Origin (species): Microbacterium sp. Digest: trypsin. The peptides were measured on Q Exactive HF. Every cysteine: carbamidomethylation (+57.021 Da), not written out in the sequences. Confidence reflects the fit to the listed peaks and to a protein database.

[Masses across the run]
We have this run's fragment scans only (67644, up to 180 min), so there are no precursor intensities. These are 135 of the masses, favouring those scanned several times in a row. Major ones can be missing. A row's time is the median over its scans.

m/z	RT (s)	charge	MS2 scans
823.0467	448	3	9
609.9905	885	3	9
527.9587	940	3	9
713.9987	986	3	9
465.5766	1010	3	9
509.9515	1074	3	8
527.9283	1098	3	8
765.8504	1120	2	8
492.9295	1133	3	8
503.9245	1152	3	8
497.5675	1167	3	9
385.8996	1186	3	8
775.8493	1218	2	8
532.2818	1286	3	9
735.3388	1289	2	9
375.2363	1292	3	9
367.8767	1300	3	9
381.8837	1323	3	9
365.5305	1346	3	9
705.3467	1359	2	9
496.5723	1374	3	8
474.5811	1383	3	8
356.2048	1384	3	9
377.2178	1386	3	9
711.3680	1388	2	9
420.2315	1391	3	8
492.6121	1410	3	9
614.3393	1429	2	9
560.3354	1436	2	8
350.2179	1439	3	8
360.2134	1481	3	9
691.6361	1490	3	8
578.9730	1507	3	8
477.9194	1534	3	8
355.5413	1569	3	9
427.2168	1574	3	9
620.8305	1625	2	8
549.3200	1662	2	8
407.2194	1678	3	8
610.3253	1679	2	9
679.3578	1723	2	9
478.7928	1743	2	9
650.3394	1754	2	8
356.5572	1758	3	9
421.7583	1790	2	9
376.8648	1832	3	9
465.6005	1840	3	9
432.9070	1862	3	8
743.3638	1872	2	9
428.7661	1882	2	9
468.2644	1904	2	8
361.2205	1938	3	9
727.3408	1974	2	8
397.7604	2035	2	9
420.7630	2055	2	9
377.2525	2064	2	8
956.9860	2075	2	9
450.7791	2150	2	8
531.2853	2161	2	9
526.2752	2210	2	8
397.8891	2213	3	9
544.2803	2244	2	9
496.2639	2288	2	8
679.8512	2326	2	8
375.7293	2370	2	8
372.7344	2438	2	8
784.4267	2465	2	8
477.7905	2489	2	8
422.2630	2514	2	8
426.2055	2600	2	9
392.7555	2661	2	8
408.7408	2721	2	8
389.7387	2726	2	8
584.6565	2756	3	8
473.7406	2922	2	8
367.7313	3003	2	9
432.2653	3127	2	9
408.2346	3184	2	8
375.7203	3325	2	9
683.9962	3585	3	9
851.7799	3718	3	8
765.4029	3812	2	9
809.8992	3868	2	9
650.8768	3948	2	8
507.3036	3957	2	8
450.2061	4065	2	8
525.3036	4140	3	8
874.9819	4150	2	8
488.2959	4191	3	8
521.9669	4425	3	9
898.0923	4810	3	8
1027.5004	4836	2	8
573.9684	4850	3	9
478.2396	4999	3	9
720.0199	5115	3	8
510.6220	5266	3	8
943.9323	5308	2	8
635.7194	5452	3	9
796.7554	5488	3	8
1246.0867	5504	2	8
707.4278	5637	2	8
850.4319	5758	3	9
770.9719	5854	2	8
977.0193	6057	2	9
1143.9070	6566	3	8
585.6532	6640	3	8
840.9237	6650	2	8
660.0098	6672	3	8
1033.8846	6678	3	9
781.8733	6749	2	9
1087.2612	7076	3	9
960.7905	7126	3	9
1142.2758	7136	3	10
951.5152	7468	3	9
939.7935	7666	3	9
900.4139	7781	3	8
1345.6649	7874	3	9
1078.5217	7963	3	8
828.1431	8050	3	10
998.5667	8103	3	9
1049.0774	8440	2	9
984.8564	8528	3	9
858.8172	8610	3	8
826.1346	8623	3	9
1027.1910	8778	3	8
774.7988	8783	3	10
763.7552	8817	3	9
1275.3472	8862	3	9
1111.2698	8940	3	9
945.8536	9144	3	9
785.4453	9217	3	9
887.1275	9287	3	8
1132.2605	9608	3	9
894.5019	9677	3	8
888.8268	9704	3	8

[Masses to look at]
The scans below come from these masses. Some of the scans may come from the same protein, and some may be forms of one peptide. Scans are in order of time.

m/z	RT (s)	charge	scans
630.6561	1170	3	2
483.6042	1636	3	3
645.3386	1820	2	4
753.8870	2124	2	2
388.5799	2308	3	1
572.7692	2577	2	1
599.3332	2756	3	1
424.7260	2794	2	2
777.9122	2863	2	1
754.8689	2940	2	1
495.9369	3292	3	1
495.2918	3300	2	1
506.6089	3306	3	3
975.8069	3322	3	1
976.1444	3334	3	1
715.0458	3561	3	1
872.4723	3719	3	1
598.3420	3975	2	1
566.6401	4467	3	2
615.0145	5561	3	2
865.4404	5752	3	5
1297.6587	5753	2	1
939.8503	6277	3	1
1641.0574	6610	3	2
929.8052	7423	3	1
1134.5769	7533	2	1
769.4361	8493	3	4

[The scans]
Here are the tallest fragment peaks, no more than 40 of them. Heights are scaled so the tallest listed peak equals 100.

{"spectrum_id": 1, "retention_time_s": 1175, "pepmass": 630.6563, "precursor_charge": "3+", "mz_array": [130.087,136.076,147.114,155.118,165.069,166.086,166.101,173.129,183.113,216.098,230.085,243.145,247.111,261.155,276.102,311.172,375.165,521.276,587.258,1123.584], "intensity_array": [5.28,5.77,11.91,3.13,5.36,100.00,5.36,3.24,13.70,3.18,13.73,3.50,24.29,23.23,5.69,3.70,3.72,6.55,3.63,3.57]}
Fragment ions: 147.114: y1 +K | 261.155: y2 +N | 521.276: y4 +PY | 247.111: b2 +VM[Oxidation] | 375.165: b3 +Q | 130.087: y1-NH3 | 243.145: y2-H2O | 183.113: b2-CH4SO | 311.172: b3-CH4SO | 136.076: Y immonium
Possible sequences:
  VM[Oxidation]QSLGAPRPTTNPYNK [very likely]

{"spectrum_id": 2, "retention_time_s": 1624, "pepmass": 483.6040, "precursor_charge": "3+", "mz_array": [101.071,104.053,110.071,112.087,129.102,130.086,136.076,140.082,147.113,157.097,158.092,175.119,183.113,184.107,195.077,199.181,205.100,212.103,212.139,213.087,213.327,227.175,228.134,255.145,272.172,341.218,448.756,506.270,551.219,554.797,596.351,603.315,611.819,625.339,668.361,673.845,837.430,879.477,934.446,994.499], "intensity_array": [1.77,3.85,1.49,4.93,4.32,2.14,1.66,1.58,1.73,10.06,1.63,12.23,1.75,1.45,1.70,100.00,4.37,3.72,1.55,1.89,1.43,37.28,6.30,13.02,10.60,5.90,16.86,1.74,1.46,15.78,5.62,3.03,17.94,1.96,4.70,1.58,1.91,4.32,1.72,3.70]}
Fragment ions: 175.119: y1 +R | 272.172: y2 +P | 596.351: y5 +IPN | 448.756: y8(2+) +GSR | 506.270: y9(2+) +D | 554.797: y10(2+) +P | 611.819: y11(2+) +N | 668.361: y12(2+) +L | 227.175: b2 +LL | 341.218: b3 +N | 158.092: y1-NH3 | 255.145: y2-NH3 | 879.477: y8-NH3 | 994.499: y9-NH3 | 199.181: a2 | 184.107: int(NP-CO) | 212.103: int(NP) | 213.087: int(PD) | 228.134: int(LN) | 112.087: R-NH3 immonium
Possible sequences:
  LLNPDGSRIPNPR [very likely]
  ILNPDGSRIPNPR [long shot]
I/L variants: identical fragment masses.

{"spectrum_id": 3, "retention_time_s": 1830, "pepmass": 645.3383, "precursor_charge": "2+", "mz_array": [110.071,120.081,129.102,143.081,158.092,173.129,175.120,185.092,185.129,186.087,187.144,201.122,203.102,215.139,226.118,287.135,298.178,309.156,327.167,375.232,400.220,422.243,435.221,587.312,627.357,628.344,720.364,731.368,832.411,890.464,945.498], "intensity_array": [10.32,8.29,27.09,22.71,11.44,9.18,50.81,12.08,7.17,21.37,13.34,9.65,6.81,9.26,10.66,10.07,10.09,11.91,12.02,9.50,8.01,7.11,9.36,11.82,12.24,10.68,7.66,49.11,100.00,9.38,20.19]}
Fragment ions: 175.120: y1 +R | 375.232: y3 +LS | 587.312: y5 +PD | 731.368: y7 +GS | 832.411: y8 +T | 945.498: y9 +L | 143.081: b2 +AA | 158.092: y1-NH3 | 226.118: b3-H2O | 327.167: b4-H2O | 173.129: int(LS-CO) | 185.092: int(SP) | 187.144: int(TL-CO) | 201.122: int(LS) | 203.102: int(TT) | 215.139: int(TL)
Possible sequences:
  AATTLTGSPDLSR [near certain]

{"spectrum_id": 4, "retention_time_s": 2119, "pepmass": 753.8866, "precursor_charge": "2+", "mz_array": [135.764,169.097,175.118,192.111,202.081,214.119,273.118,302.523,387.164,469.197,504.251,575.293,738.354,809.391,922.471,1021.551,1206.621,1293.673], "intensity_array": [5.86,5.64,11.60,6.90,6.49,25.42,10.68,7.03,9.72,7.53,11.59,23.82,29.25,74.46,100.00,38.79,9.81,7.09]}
Fragment ions: 175.118: y1 +R | 504.251: y5 | 575.293: y6 +A | 738.354: y7 +Y | 809.391: y8 +A | 922.471: y9 +I | 1021.551: y10 +V | 1206.621: y12 +GQ | 1293.673: y13 +S | 214.119: b2 +VN | 469.197: b5-NH3 | 202.081: int(NS) | 273.118: int(SGQ) | 387.164: int(NSGQ)
Possible sequences:
  VNSGQVIAYAGNTGR [near certain]

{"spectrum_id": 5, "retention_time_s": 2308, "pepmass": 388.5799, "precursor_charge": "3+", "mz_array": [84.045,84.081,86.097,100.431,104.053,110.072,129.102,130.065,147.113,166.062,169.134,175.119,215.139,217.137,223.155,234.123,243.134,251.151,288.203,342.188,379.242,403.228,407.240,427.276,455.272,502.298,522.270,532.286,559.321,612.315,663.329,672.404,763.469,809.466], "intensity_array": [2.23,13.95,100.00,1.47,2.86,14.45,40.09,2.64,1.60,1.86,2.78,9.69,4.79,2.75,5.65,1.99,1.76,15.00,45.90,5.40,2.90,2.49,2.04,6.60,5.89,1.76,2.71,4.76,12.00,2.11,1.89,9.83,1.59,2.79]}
Fragment ions: 175.119: y1 +R | 288.203: y2 +I | 403.228: y3 +D | 502.298: y4 +V | 559.321: y5 +G | 672.404: y6 +L | 809.466: y7 +H | 169.134: b3-H2O(2+) | 223.155: int(LH-CO) | 251.151: int(LH) | 379.242: int(KLH) | 407.240: int(HLGV) | 84.081: K-NH3 immonium | 86.097: L/I immonium | 110.072: H immonium
Possible sequences:
  IKLHLGVDIR [near certain]

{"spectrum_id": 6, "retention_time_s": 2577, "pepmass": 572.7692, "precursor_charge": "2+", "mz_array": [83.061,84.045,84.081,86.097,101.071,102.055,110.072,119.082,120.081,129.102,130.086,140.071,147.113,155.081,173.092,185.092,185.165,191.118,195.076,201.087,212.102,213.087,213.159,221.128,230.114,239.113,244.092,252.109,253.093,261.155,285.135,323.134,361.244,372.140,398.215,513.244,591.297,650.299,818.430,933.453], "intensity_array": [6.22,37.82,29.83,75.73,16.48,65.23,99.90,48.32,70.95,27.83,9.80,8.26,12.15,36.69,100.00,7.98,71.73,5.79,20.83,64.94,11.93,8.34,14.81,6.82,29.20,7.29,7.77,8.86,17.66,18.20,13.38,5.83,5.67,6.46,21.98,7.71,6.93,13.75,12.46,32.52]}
Fragment ions: none
Possible sequences: no reliable match

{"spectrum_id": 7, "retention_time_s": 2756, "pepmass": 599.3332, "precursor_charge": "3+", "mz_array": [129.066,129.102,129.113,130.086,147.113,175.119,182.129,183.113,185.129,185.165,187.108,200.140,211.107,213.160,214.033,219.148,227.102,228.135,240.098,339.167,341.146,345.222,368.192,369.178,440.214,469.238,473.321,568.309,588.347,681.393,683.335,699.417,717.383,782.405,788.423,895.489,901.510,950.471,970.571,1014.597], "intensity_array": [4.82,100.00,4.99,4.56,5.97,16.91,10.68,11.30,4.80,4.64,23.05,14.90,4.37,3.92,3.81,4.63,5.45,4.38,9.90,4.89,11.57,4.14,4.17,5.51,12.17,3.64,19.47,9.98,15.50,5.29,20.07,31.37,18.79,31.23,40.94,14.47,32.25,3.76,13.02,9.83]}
Fragment ions: 147.113: y1 +K | 473.321: y4 +GRI | 588.347: y5 +D | 717.383: y6 +E | 788.423: y7 +A | 901.510: y8 +L | 1014.597: y9 +L | 683.335: b6 | 782.405: b7 +V | 895.489: b8 +L | 129.102: y1-H2O | 130.086: y1-NH3 | 200.140: y3-NH3(2+) | 187.108: a2 | 185.129: int(LA) | 185.165: int(VL-CO) | 213.160: int(VL) | 227.102: int(PE) | 341.146: int(PEN) | 440.214: int(PENV) | 469.238: int(KPEN) | 129.113: R immonium
Possible sequences:
  DVKPENVLLAEDGRIK [near certain]

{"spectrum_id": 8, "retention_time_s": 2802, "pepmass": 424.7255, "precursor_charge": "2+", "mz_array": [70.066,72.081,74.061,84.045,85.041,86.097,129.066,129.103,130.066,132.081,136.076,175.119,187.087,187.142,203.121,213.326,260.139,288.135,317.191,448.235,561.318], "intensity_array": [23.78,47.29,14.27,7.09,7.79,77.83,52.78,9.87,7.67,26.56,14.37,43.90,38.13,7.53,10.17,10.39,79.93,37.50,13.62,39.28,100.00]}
Fragment ions: 175.119: y1 +R | 317.191: y3 +AA | 448.235: y4 +M | 561.318: y5 +L | 288.135: b2 +TW | 74.061: a1 | 260.139: a2 | 86.097: L/I immonium
Possible sequences:
  TWLMAAR [near certain]

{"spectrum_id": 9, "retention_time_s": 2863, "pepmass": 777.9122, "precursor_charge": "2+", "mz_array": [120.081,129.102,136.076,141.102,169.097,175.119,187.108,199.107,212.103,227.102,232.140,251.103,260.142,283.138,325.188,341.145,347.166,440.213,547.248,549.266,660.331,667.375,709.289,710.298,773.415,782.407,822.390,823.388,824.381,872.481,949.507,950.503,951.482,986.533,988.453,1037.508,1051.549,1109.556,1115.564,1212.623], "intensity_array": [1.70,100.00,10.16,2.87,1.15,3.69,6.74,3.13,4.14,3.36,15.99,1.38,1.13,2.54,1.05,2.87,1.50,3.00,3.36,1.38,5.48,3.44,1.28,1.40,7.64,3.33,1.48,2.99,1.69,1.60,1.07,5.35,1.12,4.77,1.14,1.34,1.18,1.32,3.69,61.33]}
Against scan 7, the neutral mass is about 241.17 Da lighter. Recurring here: scan 7's b7. Moved by the same mass: that scan's y7 to 547.248 (y5 here), y8 to 660.331 (y6 here), y9 to 773.415 (y7 here).
Fragment ions: 175.119: y1 +R | 232.140: y2 +G | 347.166: y3 +D | 547.248: y5 +AE | 660.331: y6 +L | 773.415: y7 +L | 872.481: y8 +V | 986.533: y9 +N | 1115.564: y10 +E | 1212.623: y11 +P | 782.407: b7 | 325.188: b3-H2O | 187.108: a2 | 199.107: int(PE-CO) | 227.102: int(PE) | 341.145: int(PEN) | 440.213: int(PENV)
Possible sequences:
  DVKPENVLLAEDGR [near certain]

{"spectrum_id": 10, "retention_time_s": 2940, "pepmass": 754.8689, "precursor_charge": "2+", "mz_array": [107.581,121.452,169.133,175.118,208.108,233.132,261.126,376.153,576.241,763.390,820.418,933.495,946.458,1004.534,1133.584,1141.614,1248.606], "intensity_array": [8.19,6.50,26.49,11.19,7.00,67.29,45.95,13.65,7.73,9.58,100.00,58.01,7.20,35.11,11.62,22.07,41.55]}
Fragment ions: 175.118: y1 +R | 763.390: y7 | 820.418: y8 +G | 933.495: y9 +L | 1004.534: y10 +A | 1133.584: y11 +E | 1248.606: y12 +D | 261.126: b2 +M[Oxidation]L | 376.153: b3 +D | 576.241: b5 +EA | 233.132: a2
Possible sequences:
  M[Oxidation]LDEALGSTEGLTR [near certain]

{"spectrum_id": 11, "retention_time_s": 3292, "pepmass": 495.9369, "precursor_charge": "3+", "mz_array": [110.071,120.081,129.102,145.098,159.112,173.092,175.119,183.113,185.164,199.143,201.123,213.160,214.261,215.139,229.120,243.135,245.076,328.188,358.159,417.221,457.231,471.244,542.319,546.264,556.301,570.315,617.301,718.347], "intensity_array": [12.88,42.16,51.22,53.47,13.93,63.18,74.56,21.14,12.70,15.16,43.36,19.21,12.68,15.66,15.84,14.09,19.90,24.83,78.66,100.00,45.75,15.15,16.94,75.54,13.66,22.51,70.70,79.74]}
Fragment ions: 175.119: y1 +R | 417.221: y4 +GGQ | 546.264: y5 +E | 617.301: y6 +A | 718.347: y7 +T | 243.135: b2 +IE | 358.159: b3 +D | 471.244: b4 +I | 570.315: b5 +V | 215.139: a2 | 542.319: a5 | 145.098: int(TA-CO) | 173.092: int(TA) | 183.113: int(VT-H2O) | 185.164: int(IV-CO) | 199.143: int(VV) | 201.123: int(VT) | 213.160: int(IV) | 229.120: int(DI) | 245.076: int(ED) | 328.188: int(DIV) | 457.231: int(EDIV)
Possible sequences:
  IEDIVVVTAEGGQR [near certain]

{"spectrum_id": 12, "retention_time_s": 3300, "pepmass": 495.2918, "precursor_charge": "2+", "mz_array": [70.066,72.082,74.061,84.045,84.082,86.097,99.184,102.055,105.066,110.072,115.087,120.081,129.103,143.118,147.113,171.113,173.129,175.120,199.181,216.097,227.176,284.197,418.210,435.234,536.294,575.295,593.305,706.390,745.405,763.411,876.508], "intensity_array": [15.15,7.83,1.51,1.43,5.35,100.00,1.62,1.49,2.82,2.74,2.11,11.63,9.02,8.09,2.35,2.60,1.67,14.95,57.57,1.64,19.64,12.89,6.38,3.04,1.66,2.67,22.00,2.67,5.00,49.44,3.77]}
Fragment ions: 175.120: y1 +R | 435.234: y3 +PY | 593.305: y5 +GT | 706.390: y6 +I | 763.411: y7 +G | 227.176: b2 +LL | 284.197: b3 +G | 418.210: y3-NH3 | 575.295: y5-H2O | 745.405: y7-H2O | 199.181: a2 | 143.118: int(LG-CO) | 171.113: int(LG) | 70.066: P immonium | 74.061: T immonium | 86.097: L/I immonium
Possible sequences:
  LLGIGTPYR [near certain]

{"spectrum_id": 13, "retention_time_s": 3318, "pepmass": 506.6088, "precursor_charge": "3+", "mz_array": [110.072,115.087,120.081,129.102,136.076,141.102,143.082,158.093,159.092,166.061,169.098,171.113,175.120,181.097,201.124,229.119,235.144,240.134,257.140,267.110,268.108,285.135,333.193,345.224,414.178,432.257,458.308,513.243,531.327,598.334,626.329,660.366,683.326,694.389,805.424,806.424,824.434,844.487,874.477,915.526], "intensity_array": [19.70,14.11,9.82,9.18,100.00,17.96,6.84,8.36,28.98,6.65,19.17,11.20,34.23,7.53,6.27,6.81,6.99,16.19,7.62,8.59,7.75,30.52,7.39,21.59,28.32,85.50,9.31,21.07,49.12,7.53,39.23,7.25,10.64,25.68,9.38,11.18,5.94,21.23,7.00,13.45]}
Fragment ions: 175.120: y1 +R | 345.224: y3 +GI | 432.257: y4 +S | 531.327: y5 +V | 694.389: y6 +Y | 285.135: b2 +FH | 414.178: b3 +E | 513.243: b4 +V | 626.329: b5 +L | 824.434: b7 +PT | 158.093: y1-NH3 | 874.477: y8-H2O | 806.424: b7-H2O | 257.140: a2 | 598.334: a5 | 171.113: int(GI) | 201.124: int(EV-CO) | 229.119: int(EV) | 267.110: int(HE) | 110.072: H immonium | 120.081: F immonium | 136.076: Y immonium
Possible sequences:
  FHEVLPTYVSGIR [near certain]

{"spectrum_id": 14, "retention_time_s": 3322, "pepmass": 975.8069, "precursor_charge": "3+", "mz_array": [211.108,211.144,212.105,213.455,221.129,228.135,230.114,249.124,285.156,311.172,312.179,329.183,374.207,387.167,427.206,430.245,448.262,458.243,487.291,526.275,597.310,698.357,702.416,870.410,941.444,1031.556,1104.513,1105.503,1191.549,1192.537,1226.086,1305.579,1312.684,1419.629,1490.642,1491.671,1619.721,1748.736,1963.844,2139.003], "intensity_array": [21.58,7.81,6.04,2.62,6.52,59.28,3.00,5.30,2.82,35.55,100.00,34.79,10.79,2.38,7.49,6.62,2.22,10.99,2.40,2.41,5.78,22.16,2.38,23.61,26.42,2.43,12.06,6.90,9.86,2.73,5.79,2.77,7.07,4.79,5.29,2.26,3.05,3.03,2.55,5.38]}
Fragment ions: 312.179: y2 +HR | 427.206: y3 +D | 526.275: y4 +V | 597.310: y5 +A | 698.357: y6 +T | 870.410: y8 +GD | 941.444: y9 +A | 1104.513: y10 +Y | 1191.549: y11 +S | 1305.579: y12 +N | 1419.629: y13 +N | 1490.642: y14 +A | 1619.721: y15 +E | 1748.736: y16 +E | 1963.844: y18 +SK | 228.135: b2 +VQ | 329.183: b3 +T | 211.108: b2-NH3 | 311.172: b3-H2O | 458.243: b4-H2O | 1031.556: b9-H2O | 211.144: int(PL) | 212.105: int(QT-H2O) | 221.129: int(TF-CO) | 230.114: int(QT) | 249.124: int(TF) | 374.207: int(PLY) | 487.291: int(PLYL) | 702.416: int(PLYLSK)
Possible sequences:
  VQTFPLYLSKEEANNSYAGDTAVDHR [near certain]

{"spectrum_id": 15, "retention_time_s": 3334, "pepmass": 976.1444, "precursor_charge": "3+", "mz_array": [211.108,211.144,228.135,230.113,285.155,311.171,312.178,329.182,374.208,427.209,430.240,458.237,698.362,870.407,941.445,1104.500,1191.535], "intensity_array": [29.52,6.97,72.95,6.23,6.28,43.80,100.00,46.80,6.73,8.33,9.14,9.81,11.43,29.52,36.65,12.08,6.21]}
Fragment ions: 312.178: y2 +HR | 427.209: y3 +D | 698.362: y6 +TAV | 870.407: y8 +GD | 941.445: y9 +A | 1104.500: y10 +Y | 1191.535: y11 +S | 228.135: b2 +VQ | 329.182: b3 +T | 211.108: b2-NH3 | 311.171: b3-H2O | 458.237: b4-H2O | 211.144: int(PL) | 230.113: int(QT) | 374.208: int(PLY)
Possible sequences:
  VQTFPLYLSKEEANNSYAGDTAVDHR selected as M+1 [very likely]

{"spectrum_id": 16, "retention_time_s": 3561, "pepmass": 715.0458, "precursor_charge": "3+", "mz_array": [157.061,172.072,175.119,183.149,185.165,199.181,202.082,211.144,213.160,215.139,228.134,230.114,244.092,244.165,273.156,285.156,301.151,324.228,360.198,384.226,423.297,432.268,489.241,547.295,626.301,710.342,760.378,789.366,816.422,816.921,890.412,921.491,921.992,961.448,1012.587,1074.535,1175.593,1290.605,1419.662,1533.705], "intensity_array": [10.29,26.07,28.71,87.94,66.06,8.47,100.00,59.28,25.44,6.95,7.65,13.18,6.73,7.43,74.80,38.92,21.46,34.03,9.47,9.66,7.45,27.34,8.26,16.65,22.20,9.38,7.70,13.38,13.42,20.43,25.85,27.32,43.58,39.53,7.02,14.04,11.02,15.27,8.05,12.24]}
Fragment ions: 175.119: y1 +R | 432.268: y3 +TR | 547.295: y4 +D | 710.342: y13(2+) | 816.422: y15(2+) +LV | 921.491: y17(2+) +PI | 202.082: b3 +SGG | 301.151: b4 +V | 273.156: a4 | 285.156: int(NGI) | 324.228: int(PIL) | 423.297: int(VPIL) | 816.921: y15(2+) 13C | 921.992: y17(2+) 13C
Possible sequences:
  SGGVPILVTENGIATADDTRR selected as M+1 [very likely]

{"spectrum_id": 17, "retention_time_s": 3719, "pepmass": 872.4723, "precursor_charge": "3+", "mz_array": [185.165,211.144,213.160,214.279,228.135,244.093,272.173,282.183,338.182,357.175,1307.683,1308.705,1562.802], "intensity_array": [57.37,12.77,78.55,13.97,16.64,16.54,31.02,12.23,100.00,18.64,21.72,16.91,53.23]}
Fragment ions: 338.182: y2 +YR | 1307.683: y11 | 1562.802: y14 +PGT | 213.160: b2 +IV | 185.165: a2 | 211.144: int(PL) | 228.135: int(IN) | 244.093: int(NE) | 282.183: int(PLA) | 357.175: int(INE)
Possible sequences:
  IVINETTPLAPGTPHSLILHGDYR selected as M+1 [toss-up]

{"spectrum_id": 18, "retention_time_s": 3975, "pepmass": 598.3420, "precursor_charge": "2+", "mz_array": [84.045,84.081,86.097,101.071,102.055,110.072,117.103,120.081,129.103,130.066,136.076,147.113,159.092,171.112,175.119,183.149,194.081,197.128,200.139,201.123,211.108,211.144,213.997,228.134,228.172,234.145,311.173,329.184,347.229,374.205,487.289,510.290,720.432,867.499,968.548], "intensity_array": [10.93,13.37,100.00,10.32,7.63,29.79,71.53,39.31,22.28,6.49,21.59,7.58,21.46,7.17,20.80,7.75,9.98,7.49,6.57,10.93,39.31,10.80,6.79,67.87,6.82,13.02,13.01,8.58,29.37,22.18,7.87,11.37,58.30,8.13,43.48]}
Fragment ions: 147.113: y1 +K | 234.145: y2 +S | 347.229: y3 +L | 510.290: y4 +Y | 720.432: y6 +PL | 867.499: y7 +F | 968.548: y8 +T | 228.134: b2 +VQ | 329.184: b3 +T | 129.103: y1-H2O | 211.108: b2-NH3 | 311.173: b3-H2O | 200.139: a2 | 183.149: int(PL-CO) | 201.123: int(LS) | 211.144: int(PL) | 374.205: int(PLY) | 487.289: int(PLYL) | 84.045: Q-NH3 immonium | 84.081: K-NH3 immonium | 86.097: L/I immonium | 101.071: Q immonium | 120.081: F immonium | 136.076: Y immonium
Possible sequences:
  VQTFPLYLSK [near certain]

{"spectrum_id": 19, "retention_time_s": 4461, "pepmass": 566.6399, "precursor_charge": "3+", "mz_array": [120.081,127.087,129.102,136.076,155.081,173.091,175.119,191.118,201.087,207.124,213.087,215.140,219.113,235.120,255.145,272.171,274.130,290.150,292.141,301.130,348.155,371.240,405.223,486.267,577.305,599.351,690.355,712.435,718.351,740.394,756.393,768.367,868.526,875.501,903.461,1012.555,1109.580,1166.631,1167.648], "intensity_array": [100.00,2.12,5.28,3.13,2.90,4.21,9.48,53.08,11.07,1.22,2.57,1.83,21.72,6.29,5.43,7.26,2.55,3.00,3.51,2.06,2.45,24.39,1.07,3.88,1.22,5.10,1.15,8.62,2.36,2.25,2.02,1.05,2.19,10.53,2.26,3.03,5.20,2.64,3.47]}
Fragment ions: 175.119: y1 +R | 272.171: y2 +P | 371.240: y3 +V | 486.267: y4 +D | 599.351: y5 +L | 712.435: y6 +L | 875.501: y7 +Y | 1012.555: y8 +H | 1166.631: y10 +GP | 219.113: b2 +AF | 290.150: b3 +A | 255.145: y2-NH3 | 191.118: a2 | 127.087: int(GP-CO) | 155.081: int(GP) | 173.091: int(AE-CO) | 201.087: int(AE) | 207.124: int(PH-CO) | 235.120: int(PH) | 292.141: int(GPH) | 301.130: int(HY) | 348.155: int(FAE) | 405.223: int(LGPH) | 120.081: F immonium | 136.076: Y immonium
Possible sequences:
  AFAELGPHYLLDVPR [near certain]

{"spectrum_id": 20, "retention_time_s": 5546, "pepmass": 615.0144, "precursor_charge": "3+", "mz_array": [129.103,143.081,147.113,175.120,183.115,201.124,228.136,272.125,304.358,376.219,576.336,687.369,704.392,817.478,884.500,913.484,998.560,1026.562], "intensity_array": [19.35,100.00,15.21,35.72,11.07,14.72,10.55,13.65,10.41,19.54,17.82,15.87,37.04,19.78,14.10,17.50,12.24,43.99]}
Fragment ions: 147.113: y1 +K | 376.219: y3 +TQ | 576.336: y5 +SL | 704.392: y6 +Q | 817.478: y7 +I | 143.081: b2 +AA | 272.125: b3 +E | 1026.562: b10 | 129.103: y1-H2O | 687.369: y6-NH3 | 998.560: a10 | 201.124: int(SL)
Possible sequences:
  AAEVSRIEGLIQSLTQK [near certain]

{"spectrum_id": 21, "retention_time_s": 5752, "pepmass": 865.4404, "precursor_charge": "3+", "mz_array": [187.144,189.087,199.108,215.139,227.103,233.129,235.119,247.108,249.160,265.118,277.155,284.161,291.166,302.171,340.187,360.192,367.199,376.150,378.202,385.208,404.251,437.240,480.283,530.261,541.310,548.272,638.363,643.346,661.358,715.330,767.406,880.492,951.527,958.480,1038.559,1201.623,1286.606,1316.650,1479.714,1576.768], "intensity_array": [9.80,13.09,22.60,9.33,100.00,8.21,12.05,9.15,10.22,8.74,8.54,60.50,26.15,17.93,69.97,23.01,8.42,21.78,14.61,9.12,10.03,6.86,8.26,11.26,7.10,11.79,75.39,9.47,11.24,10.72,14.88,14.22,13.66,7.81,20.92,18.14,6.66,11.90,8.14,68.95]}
Fragment ions: 291.166: y3 +SGK | 404.251: y4 +I | 541.310: y5 +H | 638.363: y6 +P | 767.406: y7 +E | 880.492: y8 +L | 951.527: y9 +A | 1038.559: y10 +S | 1201.623: y11 +Y | 1316.650: y12 +D | 1479.714: y13 +Y | 1576.768: y14 +P | 958.480: y17(2+) +PEL | 189.087: b2 +ST | 302.171: b3 +L | 284.161: b3-H2O | 548.272: b5-H2O | 661.358: b6-H2O | 187.144: int(TL-CO) | 199.108: int(PE-CO) | 215.139: int(TL) | 227.103: int(PE) | 235.119: int(PH) | 247.108: int(YT-H2O) | 249.160: int(LY-CO) | 265.118: int(YT) | 277.155: int(LY) | 340.187: int(LPE) | 360.192: int(TLY-H2O) | 376.150: int(PYD) | 378.202: int(TLY) | 437.240: int(PELP) | 715.330: int(PELPYD)
Possible sequences:
  STLYTLPELPYDYSALEPHISGK [near certain]

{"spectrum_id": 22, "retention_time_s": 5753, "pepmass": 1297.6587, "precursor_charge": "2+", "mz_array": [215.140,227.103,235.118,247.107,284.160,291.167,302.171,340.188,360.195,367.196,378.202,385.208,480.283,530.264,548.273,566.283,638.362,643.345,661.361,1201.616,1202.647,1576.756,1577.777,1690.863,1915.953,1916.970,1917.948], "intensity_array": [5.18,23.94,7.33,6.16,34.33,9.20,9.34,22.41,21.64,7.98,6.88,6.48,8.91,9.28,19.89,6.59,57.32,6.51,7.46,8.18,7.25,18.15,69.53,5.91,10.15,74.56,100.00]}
Same neutral mass as scan 21, at another charge and at about the same time. The peaks in common include that scan's b3, y3, y6, y11 and y14.
Fragment ions: 291.167: y3 +SGK | 638.362: y6 +PHI | 1201.616: y11 | 1576.756: y14 +PYD | 1915.953: y17 +PEL | 302.171: b3 +STL | 566.283: b5 +YT | 284.160: b3-H2O | 548.273: b5-H2O | 661.361: b6-H2O | 340.188: int(LPE) | 360.195: int(TLY-H2O) | 378.202: int(TLY)
Possible sequences:
  STLYTLPELPYDYSALEPHISGK [very likely]

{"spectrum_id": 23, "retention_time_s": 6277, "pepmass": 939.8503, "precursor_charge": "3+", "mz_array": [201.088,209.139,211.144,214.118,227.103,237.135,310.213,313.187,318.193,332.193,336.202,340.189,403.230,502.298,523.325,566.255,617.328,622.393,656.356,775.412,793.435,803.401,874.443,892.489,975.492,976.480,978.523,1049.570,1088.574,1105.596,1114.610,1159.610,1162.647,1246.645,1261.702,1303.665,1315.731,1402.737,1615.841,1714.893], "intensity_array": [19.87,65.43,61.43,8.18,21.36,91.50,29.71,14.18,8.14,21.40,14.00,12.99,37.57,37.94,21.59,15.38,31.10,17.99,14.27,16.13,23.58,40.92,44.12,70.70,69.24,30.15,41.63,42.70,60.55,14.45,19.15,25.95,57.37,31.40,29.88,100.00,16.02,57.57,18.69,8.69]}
Fragment ions: 332.193: y3 +NAK | 403.230: y4 +A | 502.298: y5 +V | 617.328: y6 +D | 803.401: y7 +W | 874.443: y8 +A | 975.492: y9 +T | 1088.574: y10 +L | 1159.610: y11 +A | 1246.645: y12 +S | 1303.665: y13 +G | 1402.737: y14 +V | 1615.841: y17 +GGV | 1714.893: y18 +V | 237.135: b2 +HV | 336.202: b3 +V | 566.255: b5 +DD | 892.489: b8 +KVV | 1315.731: b13 | 318.193: b3-H2O | 775.412: b7-H2O | 209.139: a2 | 211.144: int(PI) | 214.118: int(VGG) | 310.213: int(VPI) | 313.187: int(VGGV) | 523.325: int(PIVGGV)
Possible sequences:
  HVVDDKVVPIVGGVVGSALTAWDVANAK selected as M+1 [very likely]

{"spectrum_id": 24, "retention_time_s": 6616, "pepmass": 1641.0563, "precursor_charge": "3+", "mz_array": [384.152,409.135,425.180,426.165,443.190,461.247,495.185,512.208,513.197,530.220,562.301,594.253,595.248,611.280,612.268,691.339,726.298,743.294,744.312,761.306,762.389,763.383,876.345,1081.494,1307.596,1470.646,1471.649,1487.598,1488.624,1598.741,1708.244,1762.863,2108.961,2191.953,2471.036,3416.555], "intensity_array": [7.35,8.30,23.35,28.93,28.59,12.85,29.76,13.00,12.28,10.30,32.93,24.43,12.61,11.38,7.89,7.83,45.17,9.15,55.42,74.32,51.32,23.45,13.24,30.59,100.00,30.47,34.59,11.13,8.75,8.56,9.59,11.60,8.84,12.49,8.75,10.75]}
Fragment ions: none
Possible sequences: unknown

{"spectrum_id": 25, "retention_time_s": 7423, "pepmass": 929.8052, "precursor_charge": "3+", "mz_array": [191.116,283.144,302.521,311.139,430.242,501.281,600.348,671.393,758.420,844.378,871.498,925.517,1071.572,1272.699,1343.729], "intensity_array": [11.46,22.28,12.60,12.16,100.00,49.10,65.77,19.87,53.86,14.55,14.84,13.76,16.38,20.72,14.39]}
Fragment ions: 430.242: y4 | 501.281: y5 +A | 600.348: y6 +V | 671.393: y7 +A | 758.420: y8 +S | 871.498: y9 +L | 1071.572: y11 +EA | 844.378: b9 | 925.517: y10-NH3 | 191.116: a2
Possible sequences:
  FAPDGLDGALVTAGGTAAEEALSAVAPTGR selected as M+2 [very likely]

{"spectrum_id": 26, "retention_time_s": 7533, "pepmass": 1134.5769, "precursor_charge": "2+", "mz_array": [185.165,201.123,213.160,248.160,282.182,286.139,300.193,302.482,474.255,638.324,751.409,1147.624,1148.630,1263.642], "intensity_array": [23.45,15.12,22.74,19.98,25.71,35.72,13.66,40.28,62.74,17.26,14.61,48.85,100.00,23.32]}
Fragment ions: 638.324: y6 | 751.409: y7 +L | 1147.624: y10 +PWL | 213.160: b2 +VI | 300.193: b3 +S | 282.182: b3-H2O | 185.165: a2 | 1148.630: y10 13C
Possible sequences:
  VISVFDEDVDPWLLASGTFR selected as M+2 [very likely]

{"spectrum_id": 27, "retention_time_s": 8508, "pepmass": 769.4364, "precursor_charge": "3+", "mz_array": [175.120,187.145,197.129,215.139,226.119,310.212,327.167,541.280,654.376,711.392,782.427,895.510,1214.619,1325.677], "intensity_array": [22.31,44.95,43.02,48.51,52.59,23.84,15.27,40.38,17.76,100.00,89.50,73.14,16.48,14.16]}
Fragment ions: 175.120: y1 +R | 541.280: y5 | 711.392: y7 +GL | 782.427: y8 +A | 895.510: y9 +L | 1325.677: y13 | 215.139: b2 +LT | 654.376: b6 | 197.129: b2-H2O | 310.212: b3-H2O | 187.145: a2 | 226.119: int(PQ) | 327.167: int(PQT)
Possible sequences:
  LTIPQTITIMDAILAGLSAAHR [toss-up]
  LTLPQTITIMDAILAGLSAAHR [long shot]
I/L variants: identical fragment masses.

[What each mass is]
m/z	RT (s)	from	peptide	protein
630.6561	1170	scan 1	VM[Oxidation]QSLGAPRPTTNPYNK	Glycosyltransferase 2-like domain-containing protein (A0A4Y4B7K1)
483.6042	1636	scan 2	LLNPDGSRIPNPR	-
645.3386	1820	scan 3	AATTLTGSPDLSR	Glycosyltransferase 2-like domain-containing protein (A0A4Y4B7K1)
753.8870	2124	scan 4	VNSGQVIAYAGNTGR	M23 family metallopeptidase (A0AAD3X0R0)
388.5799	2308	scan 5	IKLHLGVDIR	Mandelate racemase/muconate lactonizing enzyme family protein (A0ACD4B9G3)
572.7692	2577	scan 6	unlabelled	-
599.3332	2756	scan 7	DVKPENVLLAEDGRIK	non-specific serine/threonine protein kinase (A0A4Y4B8J4)
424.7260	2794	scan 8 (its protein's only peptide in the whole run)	TWLMAAR	Uncharacterized protein (A0ACD4B509) (rests on one peptide)
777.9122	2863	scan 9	DVKPENVLLAEDGR	non-specific serine/threonine protein kinase (A0A4Y4B8J4)
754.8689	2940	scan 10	M[Oxidation]LDEALGSTEGLTR	Glycosyltransferase 2-like domain-containing protein (A0A4Y4B7K1)
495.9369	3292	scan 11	IEDIVVVTAEGGQR	-
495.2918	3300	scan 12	LLGIGTPYR	-
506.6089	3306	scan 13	FHEVLPTYVSGIR	Mandelate racemase/muconate lactonizing enzyme family protein (A0ACD4B9G3)
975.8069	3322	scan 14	VQTFPLYLSKEEANNSYAGDTAVDHR	Mandelate racemase/muconate lactonizing enzyme family protein (A0ACD4B9G3)
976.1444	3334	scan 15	VQTFPLYLSKEEANNSYAGDTAVDHR selected as M+1	Mandelate racemase/muconate lactonizing enzyme family protein (A0ACD4B9G3)
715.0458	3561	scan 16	SGGVPILVTENGIATADDTRR selected as M+1	-
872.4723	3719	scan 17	IVINETTPLAPGTPHSLILHGDYR selected as M+1 (uncertain)	Glycosyltransferase 2-like domain-containing protein (A0A4Y4B7K1), if the peptide is right
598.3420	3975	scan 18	VQTFPLYLSK	Mandelate racemase/muconate lactonizing enzyme family protein (A0ACD4B9G3)
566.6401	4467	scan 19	AFAELGPHYLLDVPR	-
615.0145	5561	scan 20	AAEVSRIEGLIQSLTQK	M23 family metallopeptidase (A0AAD3X0R0)
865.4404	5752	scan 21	STLYTLPELPYDYSALEPHISGK	Superoxide dismutase (A0A4Y4B8U6)
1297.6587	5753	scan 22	STLYTLPELPYDYSALEPHISGK	Superoxide dismutase (A0A4Y4B8U6)
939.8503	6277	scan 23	HVVDDKVVPIVGGVVGSALTAWDVANAK selected as M+1	-
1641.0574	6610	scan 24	unlabelled	-
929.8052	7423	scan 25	FAPDGLDGALVTAGGTAAEEALSAVAPTGR selected as M+2	-
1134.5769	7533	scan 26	VISVFDEDVDPWLLASGTFR selected as M+2	Glycosyltransferase 2-like domain-containing protein (A0A4Y4B7K1)
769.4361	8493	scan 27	LTIPQTITIMDAILAGLSAAHR (I or L uncertain)	non-specific serine/threonine protein kinase (A0A4Y4B8J4)

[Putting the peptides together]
- Scans 1, 3, 10 and 26: 4 peptides of Glycosyltransferase 2-like domain-containing protein (MLI01_16540, A0A4Y4B7K1, Microbacterium maritypicum). These scans cover residues 136-155, 337-367 and 631-643 of its 670 residues. Scan 17 may belong here too.
- Scans 4 and 20: 2 peptides of M23 family metallopeptidase (F6W70_12450, A0AAD3X0R0, Microbacterium maritypicum). These scans cover residues 85-101 and 408-422 of its 452 residues.
- Scans 5, 13, 14, 15 and 18: 4 peptides of Mandelate racemase/muconate lactonizing enzyme family protein (NMQ05_06040, A0ACD4B9G3, Microbacterium maritypicum). These scans cover residues 6-31, 147-159 and 181-190 of its 386 residues.
- Scans 7, 9 and 27: 3 peptides of non-specific serine/threonine protein kinase (MLI01_10980, A0A4Y4B8J4, Microbacterium maritypicum). These scans cover residues 114-135 and 142-157 of its 648 residues.